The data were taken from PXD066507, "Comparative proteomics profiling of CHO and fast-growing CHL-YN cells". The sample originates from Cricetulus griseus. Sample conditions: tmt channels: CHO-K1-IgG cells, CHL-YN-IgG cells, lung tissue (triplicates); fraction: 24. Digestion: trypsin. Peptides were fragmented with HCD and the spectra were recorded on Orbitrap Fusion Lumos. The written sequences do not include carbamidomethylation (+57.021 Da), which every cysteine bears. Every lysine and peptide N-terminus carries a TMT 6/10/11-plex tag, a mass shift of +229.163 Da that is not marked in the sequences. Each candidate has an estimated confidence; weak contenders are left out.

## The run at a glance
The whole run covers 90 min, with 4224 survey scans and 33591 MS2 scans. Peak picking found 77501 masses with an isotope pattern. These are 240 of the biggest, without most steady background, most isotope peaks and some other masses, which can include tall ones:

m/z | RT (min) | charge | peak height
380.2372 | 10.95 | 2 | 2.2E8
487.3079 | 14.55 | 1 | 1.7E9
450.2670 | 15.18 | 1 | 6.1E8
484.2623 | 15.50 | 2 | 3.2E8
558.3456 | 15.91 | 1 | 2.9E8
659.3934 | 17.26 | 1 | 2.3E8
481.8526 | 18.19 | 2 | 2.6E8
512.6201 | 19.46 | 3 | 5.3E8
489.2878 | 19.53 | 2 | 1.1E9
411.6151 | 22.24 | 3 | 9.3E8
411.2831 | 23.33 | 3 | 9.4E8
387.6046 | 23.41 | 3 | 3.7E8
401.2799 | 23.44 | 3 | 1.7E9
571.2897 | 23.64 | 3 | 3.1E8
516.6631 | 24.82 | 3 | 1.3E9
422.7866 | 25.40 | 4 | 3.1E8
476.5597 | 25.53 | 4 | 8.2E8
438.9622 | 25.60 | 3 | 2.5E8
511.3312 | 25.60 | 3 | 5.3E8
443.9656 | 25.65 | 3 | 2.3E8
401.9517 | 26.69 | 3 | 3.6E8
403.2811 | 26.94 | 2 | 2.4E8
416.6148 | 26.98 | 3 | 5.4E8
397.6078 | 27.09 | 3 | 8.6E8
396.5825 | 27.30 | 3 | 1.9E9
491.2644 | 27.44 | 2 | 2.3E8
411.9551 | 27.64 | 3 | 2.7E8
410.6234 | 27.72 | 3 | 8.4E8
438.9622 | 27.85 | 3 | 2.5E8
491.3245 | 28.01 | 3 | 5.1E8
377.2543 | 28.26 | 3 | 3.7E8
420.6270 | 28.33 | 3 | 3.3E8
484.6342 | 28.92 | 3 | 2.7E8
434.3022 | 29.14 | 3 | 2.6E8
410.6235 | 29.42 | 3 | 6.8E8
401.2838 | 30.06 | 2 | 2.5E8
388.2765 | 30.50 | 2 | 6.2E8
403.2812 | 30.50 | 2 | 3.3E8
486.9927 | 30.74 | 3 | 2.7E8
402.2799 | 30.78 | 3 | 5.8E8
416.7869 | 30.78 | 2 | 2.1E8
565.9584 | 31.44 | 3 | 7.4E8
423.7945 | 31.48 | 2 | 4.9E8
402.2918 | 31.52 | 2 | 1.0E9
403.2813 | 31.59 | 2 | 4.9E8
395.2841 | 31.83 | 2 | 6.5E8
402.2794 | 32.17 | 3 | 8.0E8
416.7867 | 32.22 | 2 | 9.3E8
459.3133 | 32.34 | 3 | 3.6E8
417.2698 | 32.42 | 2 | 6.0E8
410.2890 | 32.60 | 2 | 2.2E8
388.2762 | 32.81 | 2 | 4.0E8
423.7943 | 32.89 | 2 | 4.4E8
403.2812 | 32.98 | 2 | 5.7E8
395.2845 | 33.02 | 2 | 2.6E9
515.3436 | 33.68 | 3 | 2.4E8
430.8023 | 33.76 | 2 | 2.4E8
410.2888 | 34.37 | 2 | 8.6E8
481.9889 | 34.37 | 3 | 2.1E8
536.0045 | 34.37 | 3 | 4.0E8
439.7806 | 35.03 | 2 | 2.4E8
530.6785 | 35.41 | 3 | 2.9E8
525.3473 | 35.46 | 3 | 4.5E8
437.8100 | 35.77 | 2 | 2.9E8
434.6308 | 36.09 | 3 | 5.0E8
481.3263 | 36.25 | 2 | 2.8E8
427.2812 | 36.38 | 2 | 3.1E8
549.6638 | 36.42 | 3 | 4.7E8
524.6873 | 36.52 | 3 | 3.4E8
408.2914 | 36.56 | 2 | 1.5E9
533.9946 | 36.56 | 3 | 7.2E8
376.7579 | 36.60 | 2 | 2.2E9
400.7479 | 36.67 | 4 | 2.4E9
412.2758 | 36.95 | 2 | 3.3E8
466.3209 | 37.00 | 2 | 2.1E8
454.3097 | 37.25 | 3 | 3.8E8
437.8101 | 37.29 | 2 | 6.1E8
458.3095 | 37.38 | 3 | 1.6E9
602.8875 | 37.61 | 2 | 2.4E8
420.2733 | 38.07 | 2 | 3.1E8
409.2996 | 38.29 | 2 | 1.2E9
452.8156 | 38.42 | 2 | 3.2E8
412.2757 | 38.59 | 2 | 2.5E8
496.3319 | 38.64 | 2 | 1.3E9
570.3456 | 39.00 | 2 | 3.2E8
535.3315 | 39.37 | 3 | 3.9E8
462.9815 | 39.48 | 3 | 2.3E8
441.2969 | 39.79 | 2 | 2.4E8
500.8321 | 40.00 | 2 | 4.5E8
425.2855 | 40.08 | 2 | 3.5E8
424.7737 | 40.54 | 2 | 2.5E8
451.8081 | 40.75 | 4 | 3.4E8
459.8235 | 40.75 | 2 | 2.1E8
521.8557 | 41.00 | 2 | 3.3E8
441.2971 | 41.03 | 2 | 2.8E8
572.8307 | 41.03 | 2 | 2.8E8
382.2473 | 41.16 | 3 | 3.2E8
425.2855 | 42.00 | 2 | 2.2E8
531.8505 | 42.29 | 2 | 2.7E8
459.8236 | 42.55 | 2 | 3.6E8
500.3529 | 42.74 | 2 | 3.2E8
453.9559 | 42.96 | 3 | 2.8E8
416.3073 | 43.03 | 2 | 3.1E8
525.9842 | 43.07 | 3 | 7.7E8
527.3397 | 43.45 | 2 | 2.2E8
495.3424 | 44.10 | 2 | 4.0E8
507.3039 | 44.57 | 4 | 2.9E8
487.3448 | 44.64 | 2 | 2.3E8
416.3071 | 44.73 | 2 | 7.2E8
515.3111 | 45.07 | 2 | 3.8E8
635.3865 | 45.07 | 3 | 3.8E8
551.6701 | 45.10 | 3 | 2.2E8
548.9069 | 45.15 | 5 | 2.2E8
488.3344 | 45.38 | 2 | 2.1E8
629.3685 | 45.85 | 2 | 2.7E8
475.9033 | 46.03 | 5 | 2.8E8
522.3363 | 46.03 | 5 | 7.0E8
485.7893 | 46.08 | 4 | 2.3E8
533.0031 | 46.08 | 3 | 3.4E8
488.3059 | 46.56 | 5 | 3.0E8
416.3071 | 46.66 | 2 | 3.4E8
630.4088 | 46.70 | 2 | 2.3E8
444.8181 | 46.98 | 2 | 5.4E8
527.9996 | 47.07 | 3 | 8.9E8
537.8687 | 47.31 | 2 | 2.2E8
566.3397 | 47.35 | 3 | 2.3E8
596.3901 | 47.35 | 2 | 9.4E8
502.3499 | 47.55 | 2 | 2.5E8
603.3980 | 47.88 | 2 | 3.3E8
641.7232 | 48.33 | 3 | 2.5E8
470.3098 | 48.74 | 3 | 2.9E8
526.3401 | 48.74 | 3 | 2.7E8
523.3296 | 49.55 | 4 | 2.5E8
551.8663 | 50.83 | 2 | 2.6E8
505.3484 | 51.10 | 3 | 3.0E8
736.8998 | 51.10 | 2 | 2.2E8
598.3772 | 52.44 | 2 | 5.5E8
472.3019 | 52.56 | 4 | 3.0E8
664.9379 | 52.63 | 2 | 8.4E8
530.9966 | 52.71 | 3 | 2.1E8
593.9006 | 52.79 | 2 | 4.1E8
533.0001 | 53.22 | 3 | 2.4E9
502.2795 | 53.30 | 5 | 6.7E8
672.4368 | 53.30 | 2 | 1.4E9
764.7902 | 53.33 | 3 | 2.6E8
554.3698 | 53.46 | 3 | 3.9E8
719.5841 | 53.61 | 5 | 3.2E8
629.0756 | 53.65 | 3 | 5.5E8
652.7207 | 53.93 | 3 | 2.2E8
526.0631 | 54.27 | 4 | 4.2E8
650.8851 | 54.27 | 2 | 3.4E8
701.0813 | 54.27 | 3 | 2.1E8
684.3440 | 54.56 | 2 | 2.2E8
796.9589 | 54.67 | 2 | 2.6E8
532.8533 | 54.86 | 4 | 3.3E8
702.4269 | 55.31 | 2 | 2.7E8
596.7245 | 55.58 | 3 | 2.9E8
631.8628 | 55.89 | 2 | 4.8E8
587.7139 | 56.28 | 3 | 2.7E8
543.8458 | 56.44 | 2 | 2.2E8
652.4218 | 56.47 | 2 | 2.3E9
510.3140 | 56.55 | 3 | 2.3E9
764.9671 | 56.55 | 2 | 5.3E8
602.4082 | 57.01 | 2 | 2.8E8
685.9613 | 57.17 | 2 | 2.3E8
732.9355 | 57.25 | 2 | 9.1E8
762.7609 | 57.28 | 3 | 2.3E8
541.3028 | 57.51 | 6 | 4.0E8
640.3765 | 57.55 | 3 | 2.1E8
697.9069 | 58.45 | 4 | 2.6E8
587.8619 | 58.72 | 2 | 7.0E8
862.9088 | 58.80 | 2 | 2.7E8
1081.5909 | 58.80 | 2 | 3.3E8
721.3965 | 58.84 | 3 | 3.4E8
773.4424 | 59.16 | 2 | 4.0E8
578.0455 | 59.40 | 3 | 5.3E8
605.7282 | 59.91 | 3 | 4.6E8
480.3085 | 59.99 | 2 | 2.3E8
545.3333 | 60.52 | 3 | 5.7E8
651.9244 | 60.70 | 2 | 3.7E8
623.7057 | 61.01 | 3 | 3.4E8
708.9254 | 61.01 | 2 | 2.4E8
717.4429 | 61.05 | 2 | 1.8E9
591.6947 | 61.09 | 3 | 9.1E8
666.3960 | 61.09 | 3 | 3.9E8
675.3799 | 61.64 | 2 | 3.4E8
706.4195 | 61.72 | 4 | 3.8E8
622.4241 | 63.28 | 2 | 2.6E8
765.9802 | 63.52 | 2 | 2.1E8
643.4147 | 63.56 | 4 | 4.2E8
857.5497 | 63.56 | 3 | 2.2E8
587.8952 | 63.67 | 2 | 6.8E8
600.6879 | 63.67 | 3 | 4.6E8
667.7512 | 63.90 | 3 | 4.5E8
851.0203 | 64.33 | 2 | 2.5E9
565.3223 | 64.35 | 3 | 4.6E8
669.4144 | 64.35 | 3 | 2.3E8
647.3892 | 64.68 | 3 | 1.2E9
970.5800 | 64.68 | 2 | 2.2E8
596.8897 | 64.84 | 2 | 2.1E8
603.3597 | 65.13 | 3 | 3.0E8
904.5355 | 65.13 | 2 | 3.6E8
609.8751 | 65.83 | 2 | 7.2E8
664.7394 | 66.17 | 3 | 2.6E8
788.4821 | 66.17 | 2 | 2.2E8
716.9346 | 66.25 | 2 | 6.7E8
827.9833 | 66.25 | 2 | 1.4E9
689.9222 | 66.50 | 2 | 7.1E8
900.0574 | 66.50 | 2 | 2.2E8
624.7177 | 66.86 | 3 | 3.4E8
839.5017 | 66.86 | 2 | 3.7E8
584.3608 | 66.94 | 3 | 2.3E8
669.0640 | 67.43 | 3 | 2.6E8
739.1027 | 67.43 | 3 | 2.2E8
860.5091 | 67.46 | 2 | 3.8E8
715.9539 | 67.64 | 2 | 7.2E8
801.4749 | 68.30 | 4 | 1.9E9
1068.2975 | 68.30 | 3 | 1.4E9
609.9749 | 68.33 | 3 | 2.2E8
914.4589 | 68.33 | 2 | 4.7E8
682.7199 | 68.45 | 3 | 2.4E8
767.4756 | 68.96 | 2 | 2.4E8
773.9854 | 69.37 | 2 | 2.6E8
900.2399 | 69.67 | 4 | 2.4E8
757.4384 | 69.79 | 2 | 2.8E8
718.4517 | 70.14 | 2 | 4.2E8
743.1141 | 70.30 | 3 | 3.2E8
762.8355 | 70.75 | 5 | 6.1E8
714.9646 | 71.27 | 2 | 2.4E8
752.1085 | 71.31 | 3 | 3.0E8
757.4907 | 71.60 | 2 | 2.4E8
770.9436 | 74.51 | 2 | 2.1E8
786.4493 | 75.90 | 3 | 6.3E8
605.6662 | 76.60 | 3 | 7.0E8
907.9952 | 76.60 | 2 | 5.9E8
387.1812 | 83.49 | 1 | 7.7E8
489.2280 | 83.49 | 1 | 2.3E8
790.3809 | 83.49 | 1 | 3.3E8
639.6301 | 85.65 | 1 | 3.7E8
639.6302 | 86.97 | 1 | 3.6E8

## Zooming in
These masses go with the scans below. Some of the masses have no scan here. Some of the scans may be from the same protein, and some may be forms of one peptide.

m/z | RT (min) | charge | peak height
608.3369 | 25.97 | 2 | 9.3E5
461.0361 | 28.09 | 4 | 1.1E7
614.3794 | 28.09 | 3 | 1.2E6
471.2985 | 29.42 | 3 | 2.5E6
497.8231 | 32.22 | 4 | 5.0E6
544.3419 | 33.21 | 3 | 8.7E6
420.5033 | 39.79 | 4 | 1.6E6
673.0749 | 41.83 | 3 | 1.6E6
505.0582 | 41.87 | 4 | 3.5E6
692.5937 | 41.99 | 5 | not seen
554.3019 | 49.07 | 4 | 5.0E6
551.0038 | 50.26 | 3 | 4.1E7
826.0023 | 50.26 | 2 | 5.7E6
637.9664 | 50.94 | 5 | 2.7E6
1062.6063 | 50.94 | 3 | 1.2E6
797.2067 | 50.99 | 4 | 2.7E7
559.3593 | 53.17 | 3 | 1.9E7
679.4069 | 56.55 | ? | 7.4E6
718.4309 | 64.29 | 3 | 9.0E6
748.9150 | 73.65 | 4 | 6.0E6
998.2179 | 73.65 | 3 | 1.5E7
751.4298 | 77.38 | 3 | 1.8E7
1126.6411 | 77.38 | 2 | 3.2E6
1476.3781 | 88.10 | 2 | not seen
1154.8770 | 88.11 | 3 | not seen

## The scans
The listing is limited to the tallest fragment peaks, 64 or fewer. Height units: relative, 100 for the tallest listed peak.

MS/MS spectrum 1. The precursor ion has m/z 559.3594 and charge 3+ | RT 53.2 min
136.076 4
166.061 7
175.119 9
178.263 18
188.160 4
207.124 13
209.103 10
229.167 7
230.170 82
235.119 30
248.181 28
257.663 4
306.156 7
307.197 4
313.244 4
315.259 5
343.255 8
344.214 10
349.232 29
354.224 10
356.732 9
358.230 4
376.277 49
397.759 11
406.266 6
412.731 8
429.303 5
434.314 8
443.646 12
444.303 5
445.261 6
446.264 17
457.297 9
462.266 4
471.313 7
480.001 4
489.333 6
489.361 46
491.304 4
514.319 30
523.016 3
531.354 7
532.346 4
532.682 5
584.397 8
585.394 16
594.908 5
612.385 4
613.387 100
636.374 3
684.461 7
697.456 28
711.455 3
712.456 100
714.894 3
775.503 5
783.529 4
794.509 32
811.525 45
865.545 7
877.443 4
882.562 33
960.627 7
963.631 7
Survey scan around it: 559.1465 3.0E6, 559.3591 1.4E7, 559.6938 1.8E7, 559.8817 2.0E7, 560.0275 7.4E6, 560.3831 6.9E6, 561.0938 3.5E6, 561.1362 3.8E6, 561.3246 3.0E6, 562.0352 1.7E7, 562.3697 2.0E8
Putative peptide: NLGVVVAPHALK - 0.99
Source protein: Large ribosomal subunit protein bL9m (Mrpl9, A0A8C2MID4)
Fragment annotation:
712.456 b5
613.387 b4
230.170 intact tag
376.277 y1
489.361 y2
811.525 b6
882.562 b7
794.509 y5
514.319 b3
235.119 internal-PH
349.232 y4 2+
697.456 y4
585.394 a4
207.124 internal-PH-CO
397.759 y5 2+
344.214 b1
209.103 internal-HA
457.297 b2
306.156 internal-APH
684.461 a5
865.545 y6
429.303 a2
783.529 a6
532.346 y8 2+

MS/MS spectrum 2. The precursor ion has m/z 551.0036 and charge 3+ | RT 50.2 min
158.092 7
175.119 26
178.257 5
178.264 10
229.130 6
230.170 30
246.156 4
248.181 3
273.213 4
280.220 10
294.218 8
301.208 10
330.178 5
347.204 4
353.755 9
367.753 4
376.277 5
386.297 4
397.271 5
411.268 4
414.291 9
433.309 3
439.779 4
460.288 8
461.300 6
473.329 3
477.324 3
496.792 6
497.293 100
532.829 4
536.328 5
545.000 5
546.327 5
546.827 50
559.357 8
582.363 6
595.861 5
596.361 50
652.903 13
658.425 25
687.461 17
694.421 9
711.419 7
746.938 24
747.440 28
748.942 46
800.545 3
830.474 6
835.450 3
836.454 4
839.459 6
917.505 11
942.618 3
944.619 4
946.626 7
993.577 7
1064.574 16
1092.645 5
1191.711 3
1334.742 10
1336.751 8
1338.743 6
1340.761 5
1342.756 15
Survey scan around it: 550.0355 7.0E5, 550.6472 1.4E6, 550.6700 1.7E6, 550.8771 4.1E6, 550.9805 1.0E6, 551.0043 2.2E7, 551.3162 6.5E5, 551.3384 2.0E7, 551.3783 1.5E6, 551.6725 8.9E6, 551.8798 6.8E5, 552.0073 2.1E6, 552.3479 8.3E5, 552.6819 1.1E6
Putative peptide: KFSGDVVLTAR - 0.99
Source protein: Carbonyl reductase (NADPH) (CHCR2, Q924V2)
Fragment annotation:
497.293 b5 2+
546.827 b6 2+
596.361 b7 2+
230.170 intact tag
175.119 y1
658.425 y6
1064.574 y10
652.903 b8 2+
917.505 y9
694.421 b9-H2O 2+
559.357 y5
460.288 y4
294.218 b1 2+
993.577 b5
158.092 y1-NH3
229.130 y2-NH3
830.474 y8
1092.645 b6
330.178 y3-NH3
545.000 p-H2O 3+
411.268 b3 2+
246.156 y2
347.204 y3
367.753 b2 2+
439.779 b4 2+
1191.711 b7

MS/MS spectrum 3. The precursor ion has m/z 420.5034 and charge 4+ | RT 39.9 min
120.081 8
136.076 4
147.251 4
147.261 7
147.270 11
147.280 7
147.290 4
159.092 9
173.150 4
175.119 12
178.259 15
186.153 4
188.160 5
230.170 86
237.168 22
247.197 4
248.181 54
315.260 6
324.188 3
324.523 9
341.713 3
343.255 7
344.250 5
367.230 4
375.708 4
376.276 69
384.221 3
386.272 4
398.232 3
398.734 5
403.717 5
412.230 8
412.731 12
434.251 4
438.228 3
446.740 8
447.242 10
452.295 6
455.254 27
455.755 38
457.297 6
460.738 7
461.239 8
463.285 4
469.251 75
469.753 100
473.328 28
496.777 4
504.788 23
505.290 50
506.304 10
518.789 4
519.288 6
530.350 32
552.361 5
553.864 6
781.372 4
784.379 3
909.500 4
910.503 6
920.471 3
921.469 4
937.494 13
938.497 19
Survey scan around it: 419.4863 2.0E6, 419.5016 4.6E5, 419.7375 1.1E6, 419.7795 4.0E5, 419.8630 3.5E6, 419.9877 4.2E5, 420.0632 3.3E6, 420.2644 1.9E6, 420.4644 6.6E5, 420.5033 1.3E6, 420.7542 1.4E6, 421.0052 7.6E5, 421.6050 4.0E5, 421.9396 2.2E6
Putative peptide: RHWGGNVLGPK - 0.99
Source protein: 60S ribosomal protein L7a (LOC100763972, A0A8C2LK85)
Fragment annotation:
230.170 intact tag
469.251 b6 2+
376.276 y1
530.350 y3
473.328 y2
237.168 y2 2+
937.494 b6
506.304 b2-NH3
159.092 immonium W
461.239 b6-NH3 2+ isotope
412.230 b5 2+
460.738 b6-NH3 2+
403.717 b5-NH3 2+
518.789 b7 2+
909.500 a6
386.272 b1
384.221 internal-GNVL
324.188 y10 4+
920.471 b6-NH3

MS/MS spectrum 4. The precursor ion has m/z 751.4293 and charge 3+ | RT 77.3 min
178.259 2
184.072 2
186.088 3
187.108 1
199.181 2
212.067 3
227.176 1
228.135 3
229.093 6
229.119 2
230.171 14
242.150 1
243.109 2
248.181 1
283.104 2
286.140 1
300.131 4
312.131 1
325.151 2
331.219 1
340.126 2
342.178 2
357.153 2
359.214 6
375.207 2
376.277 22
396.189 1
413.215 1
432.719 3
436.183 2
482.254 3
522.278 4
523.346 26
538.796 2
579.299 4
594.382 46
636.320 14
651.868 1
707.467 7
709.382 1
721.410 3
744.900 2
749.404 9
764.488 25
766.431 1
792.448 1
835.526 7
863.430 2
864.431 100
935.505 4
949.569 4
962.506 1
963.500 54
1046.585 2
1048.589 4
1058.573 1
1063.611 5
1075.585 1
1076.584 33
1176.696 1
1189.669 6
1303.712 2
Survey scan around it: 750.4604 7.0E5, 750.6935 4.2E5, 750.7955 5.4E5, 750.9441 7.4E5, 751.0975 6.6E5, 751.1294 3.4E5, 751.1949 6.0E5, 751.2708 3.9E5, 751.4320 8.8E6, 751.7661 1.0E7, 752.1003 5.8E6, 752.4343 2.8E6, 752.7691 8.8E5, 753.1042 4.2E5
Putative peptide: EYGGLDVLINNAGIAFK - 0.99
Source protein: Carbonyl reductase (NADPH) (CHCR2, Q924V2)
Fragment annotation:
864.431 b6
963.500 b7
594.382 y3
1076.584 b8
523.346 y2
764.488 y5
376.277 y1
230.171 intact tag
636.320 b4
749.404 b5
835.526 y6
707.467 y4
1189.669 b9
229.093 internal-NN
359.214 b1
1063.611 y8
300.131 internal-NNA
522.278 b2
579.299 b3
935.505 a7
949.569 y7
1048.589 a8
721.410 a5
186.088 internal-NA
228.135 internal-IN
1046.585 y8-NH3
199.181 internal-LI-CO
357.153 internal-NNAG
229.119 internal-LD
243.109 internal-NAG
1303.712 b10
342.178 internal-INN
1058.573 b8-H2O
413.215 internal-INNA
242.150 internal-AGI
286.140 internal-GLD
331.219 a1
227.176 internal-LI
1176.696 y9

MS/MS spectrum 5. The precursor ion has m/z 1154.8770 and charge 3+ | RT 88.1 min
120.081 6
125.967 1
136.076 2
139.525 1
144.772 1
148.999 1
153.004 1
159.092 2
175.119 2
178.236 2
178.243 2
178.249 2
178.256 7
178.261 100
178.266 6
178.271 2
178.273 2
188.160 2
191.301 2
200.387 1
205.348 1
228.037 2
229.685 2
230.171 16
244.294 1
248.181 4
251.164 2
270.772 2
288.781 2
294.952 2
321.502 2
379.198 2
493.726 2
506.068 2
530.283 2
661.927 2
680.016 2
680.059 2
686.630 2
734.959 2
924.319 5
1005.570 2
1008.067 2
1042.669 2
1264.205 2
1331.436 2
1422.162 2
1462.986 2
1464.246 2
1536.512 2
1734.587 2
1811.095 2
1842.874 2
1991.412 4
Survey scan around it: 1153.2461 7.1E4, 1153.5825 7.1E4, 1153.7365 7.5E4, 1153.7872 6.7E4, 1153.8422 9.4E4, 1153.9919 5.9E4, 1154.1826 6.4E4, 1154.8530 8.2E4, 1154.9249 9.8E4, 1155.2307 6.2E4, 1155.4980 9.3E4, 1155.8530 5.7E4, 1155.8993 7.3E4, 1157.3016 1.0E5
Putative peptide: no confident match

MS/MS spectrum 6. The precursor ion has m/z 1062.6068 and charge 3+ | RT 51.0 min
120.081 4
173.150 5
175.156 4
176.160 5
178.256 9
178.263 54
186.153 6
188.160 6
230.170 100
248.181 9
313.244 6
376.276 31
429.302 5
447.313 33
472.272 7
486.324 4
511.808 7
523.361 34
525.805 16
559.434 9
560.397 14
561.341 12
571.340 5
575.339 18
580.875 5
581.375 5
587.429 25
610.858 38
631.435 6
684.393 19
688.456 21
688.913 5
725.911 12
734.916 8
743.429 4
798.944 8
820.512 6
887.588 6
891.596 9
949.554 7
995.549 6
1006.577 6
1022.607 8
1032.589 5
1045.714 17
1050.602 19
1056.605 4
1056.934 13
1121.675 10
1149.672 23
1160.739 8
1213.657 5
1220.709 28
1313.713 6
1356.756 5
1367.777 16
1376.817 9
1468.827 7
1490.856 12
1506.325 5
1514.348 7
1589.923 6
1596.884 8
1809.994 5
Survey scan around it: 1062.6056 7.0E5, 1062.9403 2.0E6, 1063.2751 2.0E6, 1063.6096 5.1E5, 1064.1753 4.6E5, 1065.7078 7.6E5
Putative peptide: KTCTTVAFTQVNSEDKGALAK - 0.99
Source protein: 60S ribosomal protein L7a (LOC100763972, A0A8C2LK85)
Fragment annotation:
230.170 intact tag
610.858 b7 2+
523.361 y6 2+
447.313 y2
376.276 y1
1220.709 b7
587.429 b1
1149.672 b6
688.456 y5
1050.602 b5
684.393 b8 2+
575.339 b6 2+
1045.714 y6
525.805 b5 2+
1367.777 b8
560.397 y3
1056.934 p-NH3 3+
725.911 b9-H2O 2+
1490.856 y10
1121.675 a6
559.434 a1
1376.817 y9
1022.607 a5
734.916 b9 2+
1596.884 b10
798.944 b10 2+
1160.739 y7
949.554 b4
1468.827 b9
1313.713 b18 2+
820.512 a3
1589.923 y11
631.435 y4
1032.589 b5-H2O
581.375 y7 2+ isotope
580.875 y7 2+
429.302 y2-H2O
688.913 y9 2+
1809.994 b12
486.324 internal-KGA
1056.605 p-H2O 3+
120.081 immonium F

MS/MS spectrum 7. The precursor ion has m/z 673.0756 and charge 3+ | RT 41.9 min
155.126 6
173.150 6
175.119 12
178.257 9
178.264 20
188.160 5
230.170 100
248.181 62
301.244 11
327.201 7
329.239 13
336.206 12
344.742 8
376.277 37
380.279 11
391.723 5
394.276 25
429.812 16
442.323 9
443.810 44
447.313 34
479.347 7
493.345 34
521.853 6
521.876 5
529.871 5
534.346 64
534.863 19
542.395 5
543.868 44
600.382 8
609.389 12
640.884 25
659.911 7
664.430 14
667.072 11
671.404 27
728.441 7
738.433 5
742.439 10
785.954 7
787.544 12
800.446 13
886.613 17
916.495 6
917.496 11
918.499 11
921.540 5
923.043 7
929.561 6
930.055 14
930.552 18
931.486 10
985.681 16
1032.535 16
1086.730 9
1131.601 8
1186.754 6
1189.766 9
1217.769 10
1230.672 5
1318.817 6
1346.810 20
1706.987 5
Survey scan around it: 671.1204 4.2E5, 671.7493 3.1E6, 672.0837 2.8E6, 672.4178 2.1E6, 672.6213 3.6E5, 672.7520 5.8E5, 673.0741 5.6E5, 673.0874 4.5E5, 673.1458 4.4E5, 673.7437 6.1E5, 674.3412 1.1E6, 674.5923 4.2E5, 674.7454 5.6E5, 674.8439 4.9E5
Putative peptide: TKVVVTMEHSAK - 0.99
Source protein: Succinyl-CoA:3-ketoacid-coenzyme A transferase (Oxct1, G3HHF3)
Fragment annotation:
230.170 intact tag
534.346 y3
443.810 b4 2+
543.868 b6 2+
376.277 y1
493.345 b5 2+
447.313 y2
671.404 y4
394.276 b3 2+
1346.810 b8
534.863 b6-H2O 2+
886.613 b4
985.681 b5
1032.535 y7
800.446 y5
609.389 b7 2+
787.544 b3
336.206 y4 2+
667.072 p-H2O 3+
931.486 y6
742.439 b9 2+
1217.769 b7
1086.730 b6
344.742 b2 2+
600.382 b7-H2O 2+
1131.601 y8
785.954 b10 2+
327.201 y4-H2O 2+
1318.817 a8
1230.672 y9
391.723 y5-H2O 2+

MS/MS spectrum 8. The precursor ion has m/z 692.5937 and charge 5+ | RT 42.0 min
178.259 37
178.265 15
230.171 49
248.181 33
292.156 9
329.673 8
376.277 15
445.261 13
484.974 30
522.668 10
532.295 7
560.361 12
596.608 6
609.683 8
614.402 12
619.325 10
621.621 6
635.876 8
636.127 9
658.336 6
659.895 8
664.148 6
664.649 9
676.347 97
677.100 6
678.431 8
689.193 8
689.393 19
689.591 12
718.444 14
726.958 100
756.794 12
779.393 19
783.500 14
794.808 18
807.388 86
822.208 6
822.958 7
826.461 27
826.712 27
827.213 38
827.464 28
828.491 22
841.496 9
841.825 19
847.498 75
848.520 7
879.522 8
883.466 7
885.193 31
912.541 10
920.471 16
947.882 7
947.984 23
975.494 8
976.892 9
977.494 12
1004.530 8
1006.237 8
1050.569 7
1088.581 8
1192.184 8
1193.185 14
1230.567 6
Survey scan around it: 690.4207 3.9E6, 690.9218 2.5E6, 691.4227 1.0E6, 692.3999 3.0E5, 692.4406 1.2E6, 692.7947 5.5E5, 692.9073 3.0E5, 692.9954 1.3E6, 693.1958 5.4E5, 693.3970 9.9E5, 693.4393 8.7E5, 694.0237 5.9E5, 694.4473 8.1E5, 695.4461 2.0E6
Putative peptide: unidentified

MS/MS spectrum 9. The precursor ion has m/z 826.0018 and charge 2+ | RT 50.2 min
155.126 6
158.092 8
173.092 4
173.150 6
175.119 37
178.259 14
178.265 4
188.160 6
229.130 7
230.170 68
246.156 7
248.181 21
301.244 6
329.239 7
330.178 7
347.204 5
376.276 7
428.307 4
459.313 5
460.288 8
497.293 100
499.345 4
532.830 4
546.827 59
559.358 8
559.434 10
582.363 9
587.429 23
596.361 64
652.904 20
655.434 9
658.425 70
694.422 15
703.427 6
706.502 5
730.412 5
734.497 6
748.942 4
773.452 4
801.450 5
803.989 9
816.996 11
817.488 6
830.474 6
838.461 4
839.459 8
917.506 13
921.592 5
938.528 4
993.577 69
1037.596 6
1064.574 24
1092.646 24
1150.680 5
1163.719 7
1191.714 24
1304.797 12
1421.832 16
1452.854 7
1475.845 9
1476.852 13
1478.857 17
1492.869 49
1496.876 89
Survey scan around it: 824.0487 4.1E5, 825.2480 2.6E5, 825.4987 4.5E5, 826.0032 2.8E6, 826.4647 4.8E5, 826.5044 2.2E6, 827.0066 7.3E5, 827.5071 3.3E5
Same neutral mass as scan 2, at another charge and at about the same time. The peaks in common include scan 2's y2, y3, y4, y5, y6, y8, y9 and y10.
Putative peptide: KFSGDVVLTAR - 0.99
Source protein: Carbonyl reductase (NADPH) (CHCR2, Q924V2)
Fragment annotation:
497.293 b5 2+
658.425 y6
993.577 b5
230.170 intact tag
596.361 b7 2+
546.827 b6 2+
175.119 y1
1092.646 b6
1064.574 y10
1191.714 b7
587.429 b1
652.904 b8 2+
694.422 b9-H2O 2+
917.506 y9
1304.797 b8
816.996 p-H2O 2+
559.434 a1
460.288 y4
158.092 y1-NH3
559.358 y5
330.178 y3-NH3
246.156 y2
1163.719 a7
229.130 y2-NH3
830.474 y8
734.497 b2
817.488 p-NH3 2+
703.427 b9 2+
347.204 y3
706.502 a2
773.452 y7
173.092 internal-TA

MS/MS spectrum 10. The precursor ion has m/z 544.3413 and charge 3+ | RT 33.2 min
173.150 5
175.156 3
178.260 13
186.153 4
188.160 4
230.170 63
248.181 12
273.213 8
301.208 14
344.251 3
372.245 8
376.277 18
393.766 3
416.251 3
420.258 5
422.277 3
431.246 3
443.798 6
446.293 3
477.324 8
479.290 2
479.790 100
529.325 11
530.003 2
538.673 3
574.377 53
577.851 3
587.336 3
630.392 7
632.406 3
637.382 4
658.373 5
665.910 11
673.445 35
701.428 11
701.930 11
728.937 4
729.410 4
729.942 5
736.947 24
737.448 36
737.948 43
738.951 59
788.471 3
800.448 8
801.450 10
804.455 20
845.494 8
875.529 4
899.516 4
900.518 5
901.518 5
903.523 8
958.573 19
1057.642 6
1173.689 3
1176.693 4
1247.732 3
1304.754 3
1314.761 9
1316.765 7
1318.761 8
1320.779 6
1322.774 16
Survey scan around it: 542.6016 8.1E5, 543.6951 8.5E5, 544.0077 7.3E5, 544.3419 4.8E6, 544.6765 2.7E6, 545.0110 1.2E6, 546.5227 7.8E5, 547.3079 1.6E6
Putative peptide: AAGKGDVPTK - 0.99
Source protein: 60S ribosomal protein L7a (LOC100763972, A0A8C2LK85)
Fragment annotation:
479.790 b6 2+
230.170 intact tag
574.377 y3
673.445 y4
958.573 b6
376.277 y1
301.208 b1
529.325 b7 2+
665.910 y9 2+
273.213 a1
372.245 b2
845.494 y6
477.324 y2
630.392 y8 2+
1057.642 b7
344.251 a2
587.336 internal-GKGD
393.766 b4 2+
577.851 b8 2+
422.277 b5 2+
788.471 y5

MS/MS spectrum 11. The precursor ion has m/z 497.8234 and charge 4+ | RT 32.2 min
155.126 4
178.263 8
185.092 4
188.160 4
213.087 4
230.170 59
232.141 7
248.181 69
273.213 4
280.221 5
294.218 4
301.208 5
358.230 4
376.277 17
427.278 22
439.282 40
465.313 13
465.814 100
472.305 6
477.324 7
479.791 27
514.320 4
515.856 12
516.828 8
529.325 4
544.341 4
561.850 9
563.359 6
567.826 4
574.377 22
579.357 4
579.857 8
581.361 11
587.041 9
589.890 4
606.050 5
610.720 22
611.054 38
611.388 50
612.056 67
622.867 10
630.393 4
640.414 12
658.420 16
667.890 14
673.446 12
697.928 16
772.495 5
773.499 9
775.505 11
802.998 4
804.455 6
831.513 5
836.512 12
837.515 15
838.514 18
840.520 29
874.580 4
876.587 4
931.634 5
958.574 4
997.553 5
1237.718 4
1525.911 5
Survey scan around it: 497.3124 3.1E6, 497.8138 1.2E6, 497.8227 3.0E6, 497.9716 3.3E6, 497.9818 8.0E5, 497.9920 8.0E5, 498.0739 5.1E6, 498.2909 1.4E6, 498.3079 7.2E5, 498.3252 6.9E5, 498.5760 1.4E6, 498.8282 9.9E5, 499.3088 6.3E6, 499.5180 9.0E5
Relative to scan 10, the neutral mass is about 357.26 Da heavier. Recurring here: scan 10's y1, y2, y3, y4 and y8 2+. Moved by the same mass, divided by the ion's charge: that scan's b6 2+ to 658.420 (b7 2+ here).
Putative peptide: KAAGKGDVPTK - 0.90
Source protein: 60S ribosomal protein L7a (LOC100763972, A0A8C2LK85)
Fragment annotation:
230.170 intact tag
439.282 b7 3+
574.377 y3
376.277 y1
658.420 b7 2+
673.446 y4
477.324 y2
472.305 b8 3+
630.393 y8 2+
294.218 b1 2+

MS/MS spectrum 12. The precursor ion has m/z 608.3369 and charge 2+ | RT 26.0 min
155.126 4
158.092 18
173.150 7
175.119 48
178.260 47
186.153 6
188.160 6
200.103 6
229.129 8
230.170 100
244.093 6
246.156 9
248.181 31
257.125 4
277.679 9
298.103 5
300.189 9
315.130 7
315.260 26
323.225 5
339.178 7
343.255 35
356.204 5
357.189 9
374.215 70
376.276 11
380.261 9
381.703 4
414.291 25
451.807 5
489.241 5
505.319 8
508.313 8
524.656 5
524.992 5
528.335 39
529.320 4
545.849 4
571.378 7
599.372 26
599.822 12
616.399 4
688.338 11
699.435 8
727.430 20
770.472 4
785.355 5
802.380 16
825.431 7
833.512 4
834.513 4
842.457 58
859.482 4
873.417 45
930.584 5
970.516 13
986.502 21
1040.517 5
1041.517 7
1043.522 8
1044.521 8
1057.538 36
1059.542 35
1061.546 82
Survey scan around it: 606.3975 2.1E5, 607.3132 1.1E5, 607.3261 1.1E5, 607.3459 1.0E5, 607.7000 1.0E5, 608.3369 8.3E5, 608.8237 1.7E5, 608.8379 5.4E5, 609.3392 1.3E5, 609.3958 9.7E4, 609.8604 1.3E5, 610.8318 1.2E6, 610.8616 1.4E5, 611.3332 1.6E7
Putative peptide: LANAQDQAR - 0.99
Source protein: Activator of basal transcription 1 (Abt1, A0A9J7JIR2)
Fragment annotation:
230.170 intact tag
374.215 y3
842.457 b6
175.119 y1
873.417 y8
528.335 b3
343.255 b1
599.372 b4
315.260 a1
414.291 b2
727.430 b5
158.092 y1-NH3
802.380 y7
970.516 b7
599.822 p-NH3 2+
688.338 y6
357.189 y3-NH3
246.156 y2
699.435 a5
229.129 y2-NH3
571.378 a4
315.130 internal-AQD
825.431 b6-NH3
244.093 internal-QD
200.103 internal-AQ
489.241 y4
785.355 y7-NH3
356.204 y3-H2O
257.125 internal-ANA

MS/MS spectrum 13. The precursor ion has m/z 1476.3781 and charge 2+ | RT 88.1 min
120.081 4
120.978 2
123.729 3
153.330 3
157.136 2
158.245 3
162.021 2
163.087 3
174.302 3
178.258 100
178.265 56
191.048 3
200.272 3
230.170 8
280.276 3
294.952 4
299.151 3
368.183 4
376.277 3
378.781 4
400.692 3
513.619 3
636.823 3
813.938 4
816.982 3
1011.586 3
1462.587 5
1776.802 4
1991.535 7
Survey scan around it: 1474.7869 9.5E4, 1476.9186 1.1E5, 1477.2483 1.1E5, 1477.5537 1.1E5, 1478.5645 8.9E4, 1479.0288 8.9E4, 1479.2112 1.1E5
Putative peptide: no peptide assigned

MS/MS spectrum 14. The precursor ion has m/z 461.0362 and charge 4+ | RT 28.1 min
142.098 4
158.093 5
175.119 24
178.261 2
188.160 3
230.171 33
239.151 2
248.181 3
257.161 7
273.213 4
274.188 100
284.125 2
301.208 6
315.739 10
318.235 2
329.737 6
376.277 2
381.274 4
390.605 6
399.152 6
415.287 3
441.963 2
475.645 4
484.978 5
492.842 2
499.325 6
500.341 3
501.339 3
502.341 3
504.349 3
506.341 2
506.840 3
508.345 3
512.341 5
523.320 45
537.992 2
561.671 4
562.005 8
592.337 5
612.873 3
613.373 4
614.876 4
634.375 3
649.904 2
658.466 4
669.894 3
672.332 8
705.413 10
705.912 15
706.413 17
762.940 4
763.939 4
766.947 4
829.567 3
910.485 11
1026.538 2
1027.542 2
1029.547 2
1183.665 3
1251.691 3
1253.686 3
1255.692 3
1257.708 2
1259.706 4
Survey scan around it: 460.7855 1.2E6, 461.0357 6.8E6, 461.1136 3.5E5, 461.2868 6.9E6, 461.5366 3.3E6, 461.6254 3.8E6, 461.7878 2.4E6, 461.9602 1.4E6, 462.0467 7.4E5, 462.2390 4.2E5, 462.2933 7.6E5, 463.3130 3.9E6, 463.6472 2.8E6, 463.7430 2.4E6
Putative peptide: AKPGKPGEDVR - 0.99
Source protein: a variant or close relative of Succinyl-CoA:3-ketoacid-coenzyme A transferase (Oxct1, G3HHF3)
Fragment annotation:
274.188 y2
523.320 b9 3+
230.171 intact tag
175.119 y1
672.332 y6
257.161 y2-NH3
329.737 b2 2+
399.152 internal-PGED
301.208 b1
390.605 b5 3+
484.978 b8 3+
512.341 internal-KPG
592.337 y9 2+
158.093 y1-NH3
273.213 a1
658.466 b2
1183.665 y9
415.287 internal-GK
441.963 b7 3+
284.125 internal-PGE

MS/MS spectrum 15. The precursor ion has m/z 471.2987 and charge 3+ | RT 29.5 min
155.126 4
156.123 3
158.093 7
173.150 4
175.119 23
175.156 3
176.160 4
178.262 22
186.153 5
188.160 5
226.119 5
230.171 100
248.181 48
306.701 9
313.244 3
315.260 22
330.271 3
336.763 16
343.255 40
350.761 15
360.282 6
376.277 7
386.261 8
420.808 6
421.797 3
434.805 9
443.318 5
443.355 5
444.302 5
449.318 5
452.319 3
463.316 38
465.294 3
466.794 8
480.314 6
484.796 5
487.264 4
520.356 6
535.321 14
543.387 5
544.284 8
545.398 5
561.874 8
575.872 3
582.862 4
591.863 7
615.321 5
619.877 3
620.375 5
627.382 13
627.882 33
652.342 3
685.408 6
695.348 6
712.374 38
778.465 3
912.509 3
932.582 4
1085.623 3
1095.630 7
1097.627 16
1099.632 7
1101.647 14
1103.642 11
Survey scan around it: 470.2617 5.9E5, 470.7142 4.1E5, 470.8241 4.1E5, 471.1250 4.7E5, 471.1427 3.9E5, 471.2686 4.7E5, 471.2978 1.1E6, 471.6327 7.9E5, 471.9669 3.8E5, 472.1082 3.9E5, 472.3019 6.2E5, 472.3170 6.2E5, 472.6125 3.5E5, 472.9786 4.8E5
Putative peptide: LKPAGPQSR - 0.99
Source protein: Apoptosis-stimulating of p53 protein 2 isoform X2 (Tp53bp2, A0A8C2MCR6)
Fragment annotation:
230.171 intact tag
343.255 b1
712.374 y7
463.316 b5 2+
175.119 y1
315.260 a1
350.761 b2 2+
535.321 y8 2+
434.805 b4 2+
544.284 y5
158.093 y1-NH3
695.348 y7-NH3
615.321 y6
226.119 internal-PAG
487.264 y4
575.872 b7 2+
465.294 p-H2O 3+

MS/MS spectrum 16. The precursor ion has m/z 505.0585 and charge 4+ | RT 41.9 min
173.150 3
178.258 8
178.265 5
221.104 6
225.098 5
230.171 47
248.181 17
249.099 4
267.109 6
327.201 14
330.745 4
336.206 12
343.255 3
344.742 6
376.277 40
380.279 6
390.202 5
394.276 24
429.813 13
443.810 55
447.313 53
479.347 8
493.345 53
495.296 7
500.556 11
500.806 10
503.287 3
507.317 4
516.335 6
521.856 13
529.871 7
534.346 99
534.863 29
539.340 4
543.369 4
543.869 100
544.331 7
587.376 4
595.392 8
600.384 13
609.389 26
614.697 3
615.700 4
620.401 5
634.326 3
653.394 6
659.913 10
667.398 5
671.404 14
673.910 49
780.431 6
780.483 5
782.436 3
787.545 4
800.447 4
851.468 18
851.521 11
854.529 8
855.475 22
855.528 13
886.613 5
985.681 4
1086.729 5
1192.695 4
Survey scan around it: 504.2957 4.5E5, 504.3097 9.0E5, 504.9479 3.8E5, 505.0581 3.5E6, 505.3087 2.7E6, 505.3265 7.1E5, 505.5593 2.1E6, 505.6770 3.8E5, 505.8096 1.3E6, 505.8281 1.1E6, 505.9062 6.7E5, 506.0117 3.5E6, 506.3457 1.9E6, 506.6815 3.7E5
Same neutral mass as scan 7, in a different charge state and at about the same time. The peaks in common include scan 7's b6 2+, b7 2+, y1, y2, y3, y4, y4 2+ and y5.
Putative peptide: TKVVVTMEHSAK - 0.99
Source protein: Succinyl-CoA:3-ketoacid-coenzyme A transferase (Oxct1, G3HHF3)
Fragment annotation:
543.869 b6 2+
534.346 y3
443.810 b4 2+
493.345 b5 2+
447.313 y2
673.910 b8 2+
230.171 intact tag
376.277 y1
534.863 b6-H2O 2+
609.389 b7 2+
394.276 b3 2+
327.201 y4-H2O 2+
671.404 y4
600.384 b7-H2O 2+
336.206 y4 2+
500.556 p-H2O 4+
500.806 p-NH3 4+
495.296 b9 3+
516.335 y3-H2O
653.394 y4-H2O
344.742 b2 2+
267.109 internal-EH
886.613 b4
225.098 internal-HS
1086.729 b6
249.099 internal-EH-H2O
787.545 b3
985.681 b5
800.447 y5
782.436 y5-H2O

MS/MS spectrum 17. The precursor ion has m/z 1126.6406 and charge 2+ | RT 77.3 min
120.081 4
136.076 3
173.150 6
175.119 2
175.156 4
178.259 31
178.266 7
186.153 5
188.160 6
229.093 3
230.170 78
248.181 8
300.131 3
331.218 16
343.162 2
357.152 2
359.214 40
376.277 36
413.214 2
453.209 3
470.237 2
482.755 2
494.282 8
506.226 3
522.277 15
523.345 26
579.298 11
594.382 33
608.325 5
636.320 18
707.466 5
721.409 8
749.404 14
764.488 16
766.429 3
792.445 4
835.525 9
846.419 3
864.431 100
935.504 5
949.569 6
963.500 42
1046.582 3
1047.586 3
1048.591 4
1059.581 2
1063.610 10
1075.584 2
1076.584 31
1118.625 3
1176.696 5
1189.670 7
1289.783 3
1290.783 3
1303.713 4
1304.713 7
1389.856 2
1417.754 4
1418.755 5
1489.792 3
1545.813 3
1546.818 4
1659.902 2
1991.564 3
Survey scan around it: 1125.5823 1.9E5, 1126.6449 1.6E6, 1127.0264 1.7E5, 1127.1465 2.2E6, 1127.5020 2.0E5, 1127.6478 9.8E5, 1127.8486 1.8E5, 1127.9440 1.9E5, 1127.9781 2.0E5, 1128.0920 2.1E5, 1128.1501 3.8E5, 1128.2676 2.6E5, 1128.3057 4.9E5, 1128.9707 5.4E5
The same neutral mass as scan 4, in a different charge state and at about the same time. Recurring here: that scan's y2, y3, y4, y5, y6, y7, y8 and y9.
Putative peptide: EYGGLDVLINNAGIAFK - 0.99
Source protein: Carbonyl reductase (NADPH) (CHCR2, Q924V2)
Fragment annotation:
864.431 b6
230.170 intact tag
963.500 b7
359.214 b1
376.277 y1
594.382 y3
1076.584 b8
523.345 y2
636.320 b4
331.218 a1
764.488 y5
522.277 b2
749.404 b5
579.298 b3
1063.610 y8
835.525 y6
494.282 a2
721.409 a5
1189.670 b9
949.569 y7
707.466 y4
1418.755 b11 isotope
1176.696 y9
935.504 a7
608.325 a4
1048.591 a8
1546.818 b13 isotope
1417.754 b11
120.081 immonium F
1303.713 b10
1290.783 y10 isotope
1545.813 b13
1047.586 y8-NH3 isotope
300.131 internal-NNA
229.093 internal-NN
136.076 immonium Y
1046.582 y8-NH3
846.419 b6-H2O
1289.783 y10
357.152 internal-NNAG
343.162 internal-GGLD
413.214 internal-INNA

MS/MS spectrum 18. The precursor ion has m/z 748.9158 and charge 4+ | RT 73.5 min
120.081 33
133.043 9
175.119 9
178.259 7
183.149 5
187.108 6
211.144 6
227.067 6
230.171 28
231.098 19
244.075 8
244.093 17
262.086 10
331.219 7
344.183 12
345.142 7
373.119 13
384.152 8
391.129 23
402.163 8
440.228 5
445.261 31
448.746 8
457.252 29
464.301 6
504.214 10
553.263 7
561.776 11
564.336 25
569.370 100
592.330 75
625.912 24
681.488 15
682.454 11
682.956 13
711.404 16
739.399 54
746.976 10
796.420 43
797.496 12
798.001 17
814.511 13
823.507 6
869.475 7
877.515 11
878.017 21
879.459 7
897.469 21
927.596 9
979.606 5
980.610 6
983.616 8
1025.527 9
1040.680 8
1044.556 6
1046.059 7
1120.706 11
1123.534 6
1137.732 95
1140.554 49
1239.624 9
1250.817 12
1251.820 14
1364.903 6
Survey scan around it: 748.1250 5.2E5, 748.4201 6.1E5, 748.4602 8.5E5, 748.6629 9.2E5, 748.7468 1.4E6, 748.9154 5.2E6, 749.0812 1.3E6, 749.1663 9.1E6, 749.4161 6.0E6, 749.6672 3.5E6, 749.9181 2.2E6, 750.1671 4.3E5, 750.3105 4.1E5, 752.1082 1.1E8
Putative peptide: TNFFGTQDVCTELLPLIKPQGR - 0.99
Source protein: Carbonyl reductase (NADPH) (CHCR2, Q924V2)
Fragment annotation:
569.370 y8 2+
1137.732 y8
592.330 b3
739.399 b4
1140.554 b8
796.420 b5
120.081 immonium F
445.261 b2
457.252 y4
230.171 intact tag
564.336 a3
625.912 y9 2+
391.129 internal-CTE
878.017 y13 2+ isotope
897.469 b6
231.098 internal-TE
798.001 y12 2+ isotope
244.093 internal-QD
711.404 a4
681.488 internal-PLIK
1251.820 y9 isotope
682.956 y10 2+ isotope
814.511 y5
373.119 internal-CTE-H2O
1250.817 y9
344.183 internal-TEL
797.496 y12 2+
1120.706 y8-NH3
682.454 y10 2+
877.515 y13 2+
746.976 y11 2+
504.214 internal-CTEL
262.086 internal-CT
133.043 immonium C(cam)
1239.624 b9
1025.527 b7
175.119 y1
927.596 y6
1040.680 y7
402.163 internal-GTQD
244.075 internal-CT-H2O
869.475 a6
345.142 internal-TQD
879.459 b6-H2O
331.219 b1
211.144 internal-LP
464.301 y6 2+
1123.534 b8-NH3
183.149 internal-LP-CO
440.228 y4-NH3

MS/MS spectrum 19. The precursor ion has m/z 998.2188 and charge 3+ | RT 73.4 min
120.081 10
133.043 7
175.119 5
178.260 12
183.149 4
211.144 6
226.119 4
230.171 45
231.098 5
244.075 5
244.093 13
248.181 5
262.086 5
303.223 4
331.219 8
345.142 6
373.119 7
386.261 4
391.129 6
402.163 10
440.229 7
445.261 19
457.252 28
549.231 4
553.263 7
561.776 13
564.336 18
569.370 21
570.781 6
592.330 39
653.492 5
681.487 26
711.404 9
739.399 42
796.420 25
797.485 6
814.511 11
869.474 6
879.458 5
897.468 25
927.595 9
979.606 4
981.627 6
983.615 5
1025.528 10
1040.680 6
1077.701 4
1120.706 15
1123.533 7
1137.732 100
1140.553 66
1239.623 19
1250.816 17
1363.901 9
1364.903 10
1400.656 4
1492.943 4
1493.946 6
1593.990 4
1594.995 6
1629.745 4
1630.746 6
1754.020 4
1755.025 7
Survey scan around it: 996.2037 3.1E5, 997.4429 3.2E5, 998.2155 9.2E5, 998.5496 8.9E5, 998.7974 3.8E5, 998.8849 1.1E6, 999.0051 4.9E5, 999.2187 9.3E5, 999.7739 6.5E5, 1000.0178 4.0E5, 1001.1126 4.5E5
Same neutral mass as scan 18, at another charge and at about the same time. Shared peaks include that scan's y1, y4, y5, y6, y7, y8, y8 2+ and y9.
Putative peptide: TNFFGTQDVCTELLPLIKPQGR - 0.99
Source protein: Carbonyl reductase (NADPH) (CHCR2, Q924V2)
Fragment annotation:
1137.732 y8
1140.553 b8
230.171 intact tag
739.399 b4
592.330 b3
457.252 y4
681.487 internal-PLIK
796.420 b5
897.468 b6
569.370 y8 2+
1239.623 b9
445.261 b2
564.336 a3
1250.816 y9
1120.706 y8-NH3
244.093 internal-QD
814.511 y5
1025.528 b7
1364.903 y10 isotope
120.081 immonium F
402.163 internal-GTQD
711.404 a4
927.595 y6
1363.901 y10
331.219 b1
440.229 y4-NH3
1755.025 y13 isotope
133.043 immonium C(cam)
373.119 internal-CTE-H2O
1123.533 b8-NH3
869.474 a6
211.144 internal-LP
391.129 internal-CTE
1594.995 y12 isotope
1493.946 y11 isotope
1630.746 b12 isotope
345.142 internal-TQD
1040.680 y7
231.098 internal-TE
244.075 internal-CT-H2O
175.119 y1
879.458 b6-H2O
262.086 internal-CT
226.119 internal-PQ
1593.990 y12
183.149 internal-LP-CO
303.223 a1
1492.943 y11
1754.020 y13
1629.745 b12

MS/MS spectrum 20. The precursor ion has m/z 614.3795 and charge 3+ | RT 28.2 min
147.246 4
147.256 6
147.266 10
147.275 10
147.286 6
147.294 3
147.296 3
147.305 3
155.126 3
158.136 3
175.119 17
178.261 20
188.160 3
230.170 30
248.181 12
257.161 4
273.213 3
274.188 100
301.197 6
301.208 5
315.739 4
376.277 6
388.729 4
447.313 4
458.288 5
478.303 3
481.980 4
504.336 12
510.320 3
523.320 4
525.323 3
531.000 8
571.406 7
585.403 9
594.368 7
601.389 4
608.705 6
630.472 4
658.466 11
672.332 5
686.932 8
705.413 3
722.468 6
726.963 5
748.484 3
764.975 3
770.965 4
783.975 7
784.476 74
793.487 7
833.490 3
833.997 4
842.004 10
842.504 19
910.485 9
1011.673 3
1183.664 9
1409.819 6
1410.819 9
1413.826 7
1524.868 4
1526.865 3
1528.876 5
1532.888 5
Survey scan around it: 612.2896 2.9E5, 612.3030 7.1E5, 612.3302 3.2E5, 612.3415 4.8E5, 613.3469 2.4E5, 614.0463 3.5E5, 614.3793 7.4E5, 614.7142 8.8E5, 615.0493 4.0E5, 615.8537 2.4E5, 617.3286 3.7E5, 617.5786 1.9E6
The same neutral mass as scan 14, in a different charge state and at about the same time. Shared peaks include scan 14's b1, b2, y1, y2, y6 and y9.
Putative peptide: AKPGKPGEDVR - 0.99
Source protein: a variant or close relative of Succinyl-CoA:3-ketoacid-coenzyme A transferase (Oxct1, G3HHF3)
Fragment annotation:
274.188 y2
784.476 b9 2+
230.170 intact tag
175.119 y1
658.466 b2
585.403 b5 2+
1183.664 y9
608.705 p-NH3 3+
672.332 y6
726.963 b8 2+
301.208 b1
770.965 y10 2+
257.161 y2-NH3
630.472 a2
273.213 a1

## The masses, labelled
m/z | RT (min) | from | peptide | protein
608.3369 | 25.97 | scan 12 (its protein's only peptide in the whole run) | LANAQDQAR | Abt1 (rests on one peptide)
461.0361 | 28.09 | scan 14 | AKPGKPGEDVR | a variant or close relative of Oxct1
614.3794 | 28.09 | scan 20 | AKPGKPGEDVR | a variant or close relative of Oxct1
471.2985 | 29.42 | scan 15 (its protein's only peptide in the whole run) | LKPAGPQSR | Tp53bp2 (rests on one peptide)
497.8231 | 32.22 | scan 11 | KAAGKGDVPTK | 60S ribosomal protein L7a (A0A8C2LK85)
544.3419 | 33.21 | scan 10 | AAGKGDVPTK | 60S ribosomal protein L7a (A0A8C2LK85)
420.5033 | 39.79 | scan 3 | RHWGGNVLGPK | 60S ribosomal protein L7a (A0A8C2LK85)
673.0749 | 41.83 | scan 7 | TKVVVTMEHSAK | Oxct1
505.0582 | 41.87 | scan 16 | TKVVVTMEHSAK | Oxct1
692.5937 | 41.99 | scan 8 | not assigned | -
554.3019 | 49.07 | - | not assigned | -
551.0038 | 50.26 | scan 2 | KFSGDVVLTAR | CHCR2
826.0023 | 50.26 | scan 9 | KFSGDVVLTAR | CHCR2
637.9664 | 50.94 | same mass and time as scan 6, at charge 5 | KTCTTVAFTQVNSEDKGALAK | 60S ribosomal protein L7a (A0A8C2LK85)
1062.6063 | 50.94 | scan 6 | KTCTTVAFTQVNSEDKGALAK | 60S ribosomal protein L7a (A0A8C2LK85)
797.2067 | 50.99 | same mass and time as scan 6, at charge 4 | KTCTTVAFTQVNSEDKGALAK | 60S ribosomal protein L7a (A0A8C2LK85)
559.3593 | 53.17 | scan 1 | NLGVVVAPHALK | Mrpl9
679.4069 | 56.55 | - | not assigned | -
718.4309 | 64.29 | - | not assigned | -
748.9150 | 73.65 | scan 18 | TNFFGTQDVCTELLPLIKPQGR | CHCR2
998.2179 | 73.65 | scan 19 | TNFFGTQDVCTELLPLIKPQGR | CHCR2
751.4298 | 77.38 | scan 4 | EYGGLDVLINNAGIAFK | CHCR2
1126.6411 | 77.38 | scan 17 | EYGGLDVLINNAGIAFK | CHCR2
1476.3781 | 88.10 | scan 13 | not assigned | -
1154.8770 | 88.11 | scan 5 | not assigned | -

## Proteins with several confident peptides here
- Scans 2, 4, 9, 17, 18 and 19: 3 peptides of Carbonyl reductase (NADPH) (CHCR2, Q924V2). These scans cover residues 28-38, 80-96 and 113-134 of its 277 residues.
- Scans 3, 6, 10 and 11: 4 peptides of 60S ribosomal protein L7a (LOC100763972, A0A8C2LK85). These scans cover residues 125-135, 201-221 and 239-249 of its 270 residues.
- Scans 7, 14, 16 and 20: 2 peptides of Succinyl-CoA:3-ketoacid-coenzyme A transferase (Oxct1, G3HHF3) or of its close relatives.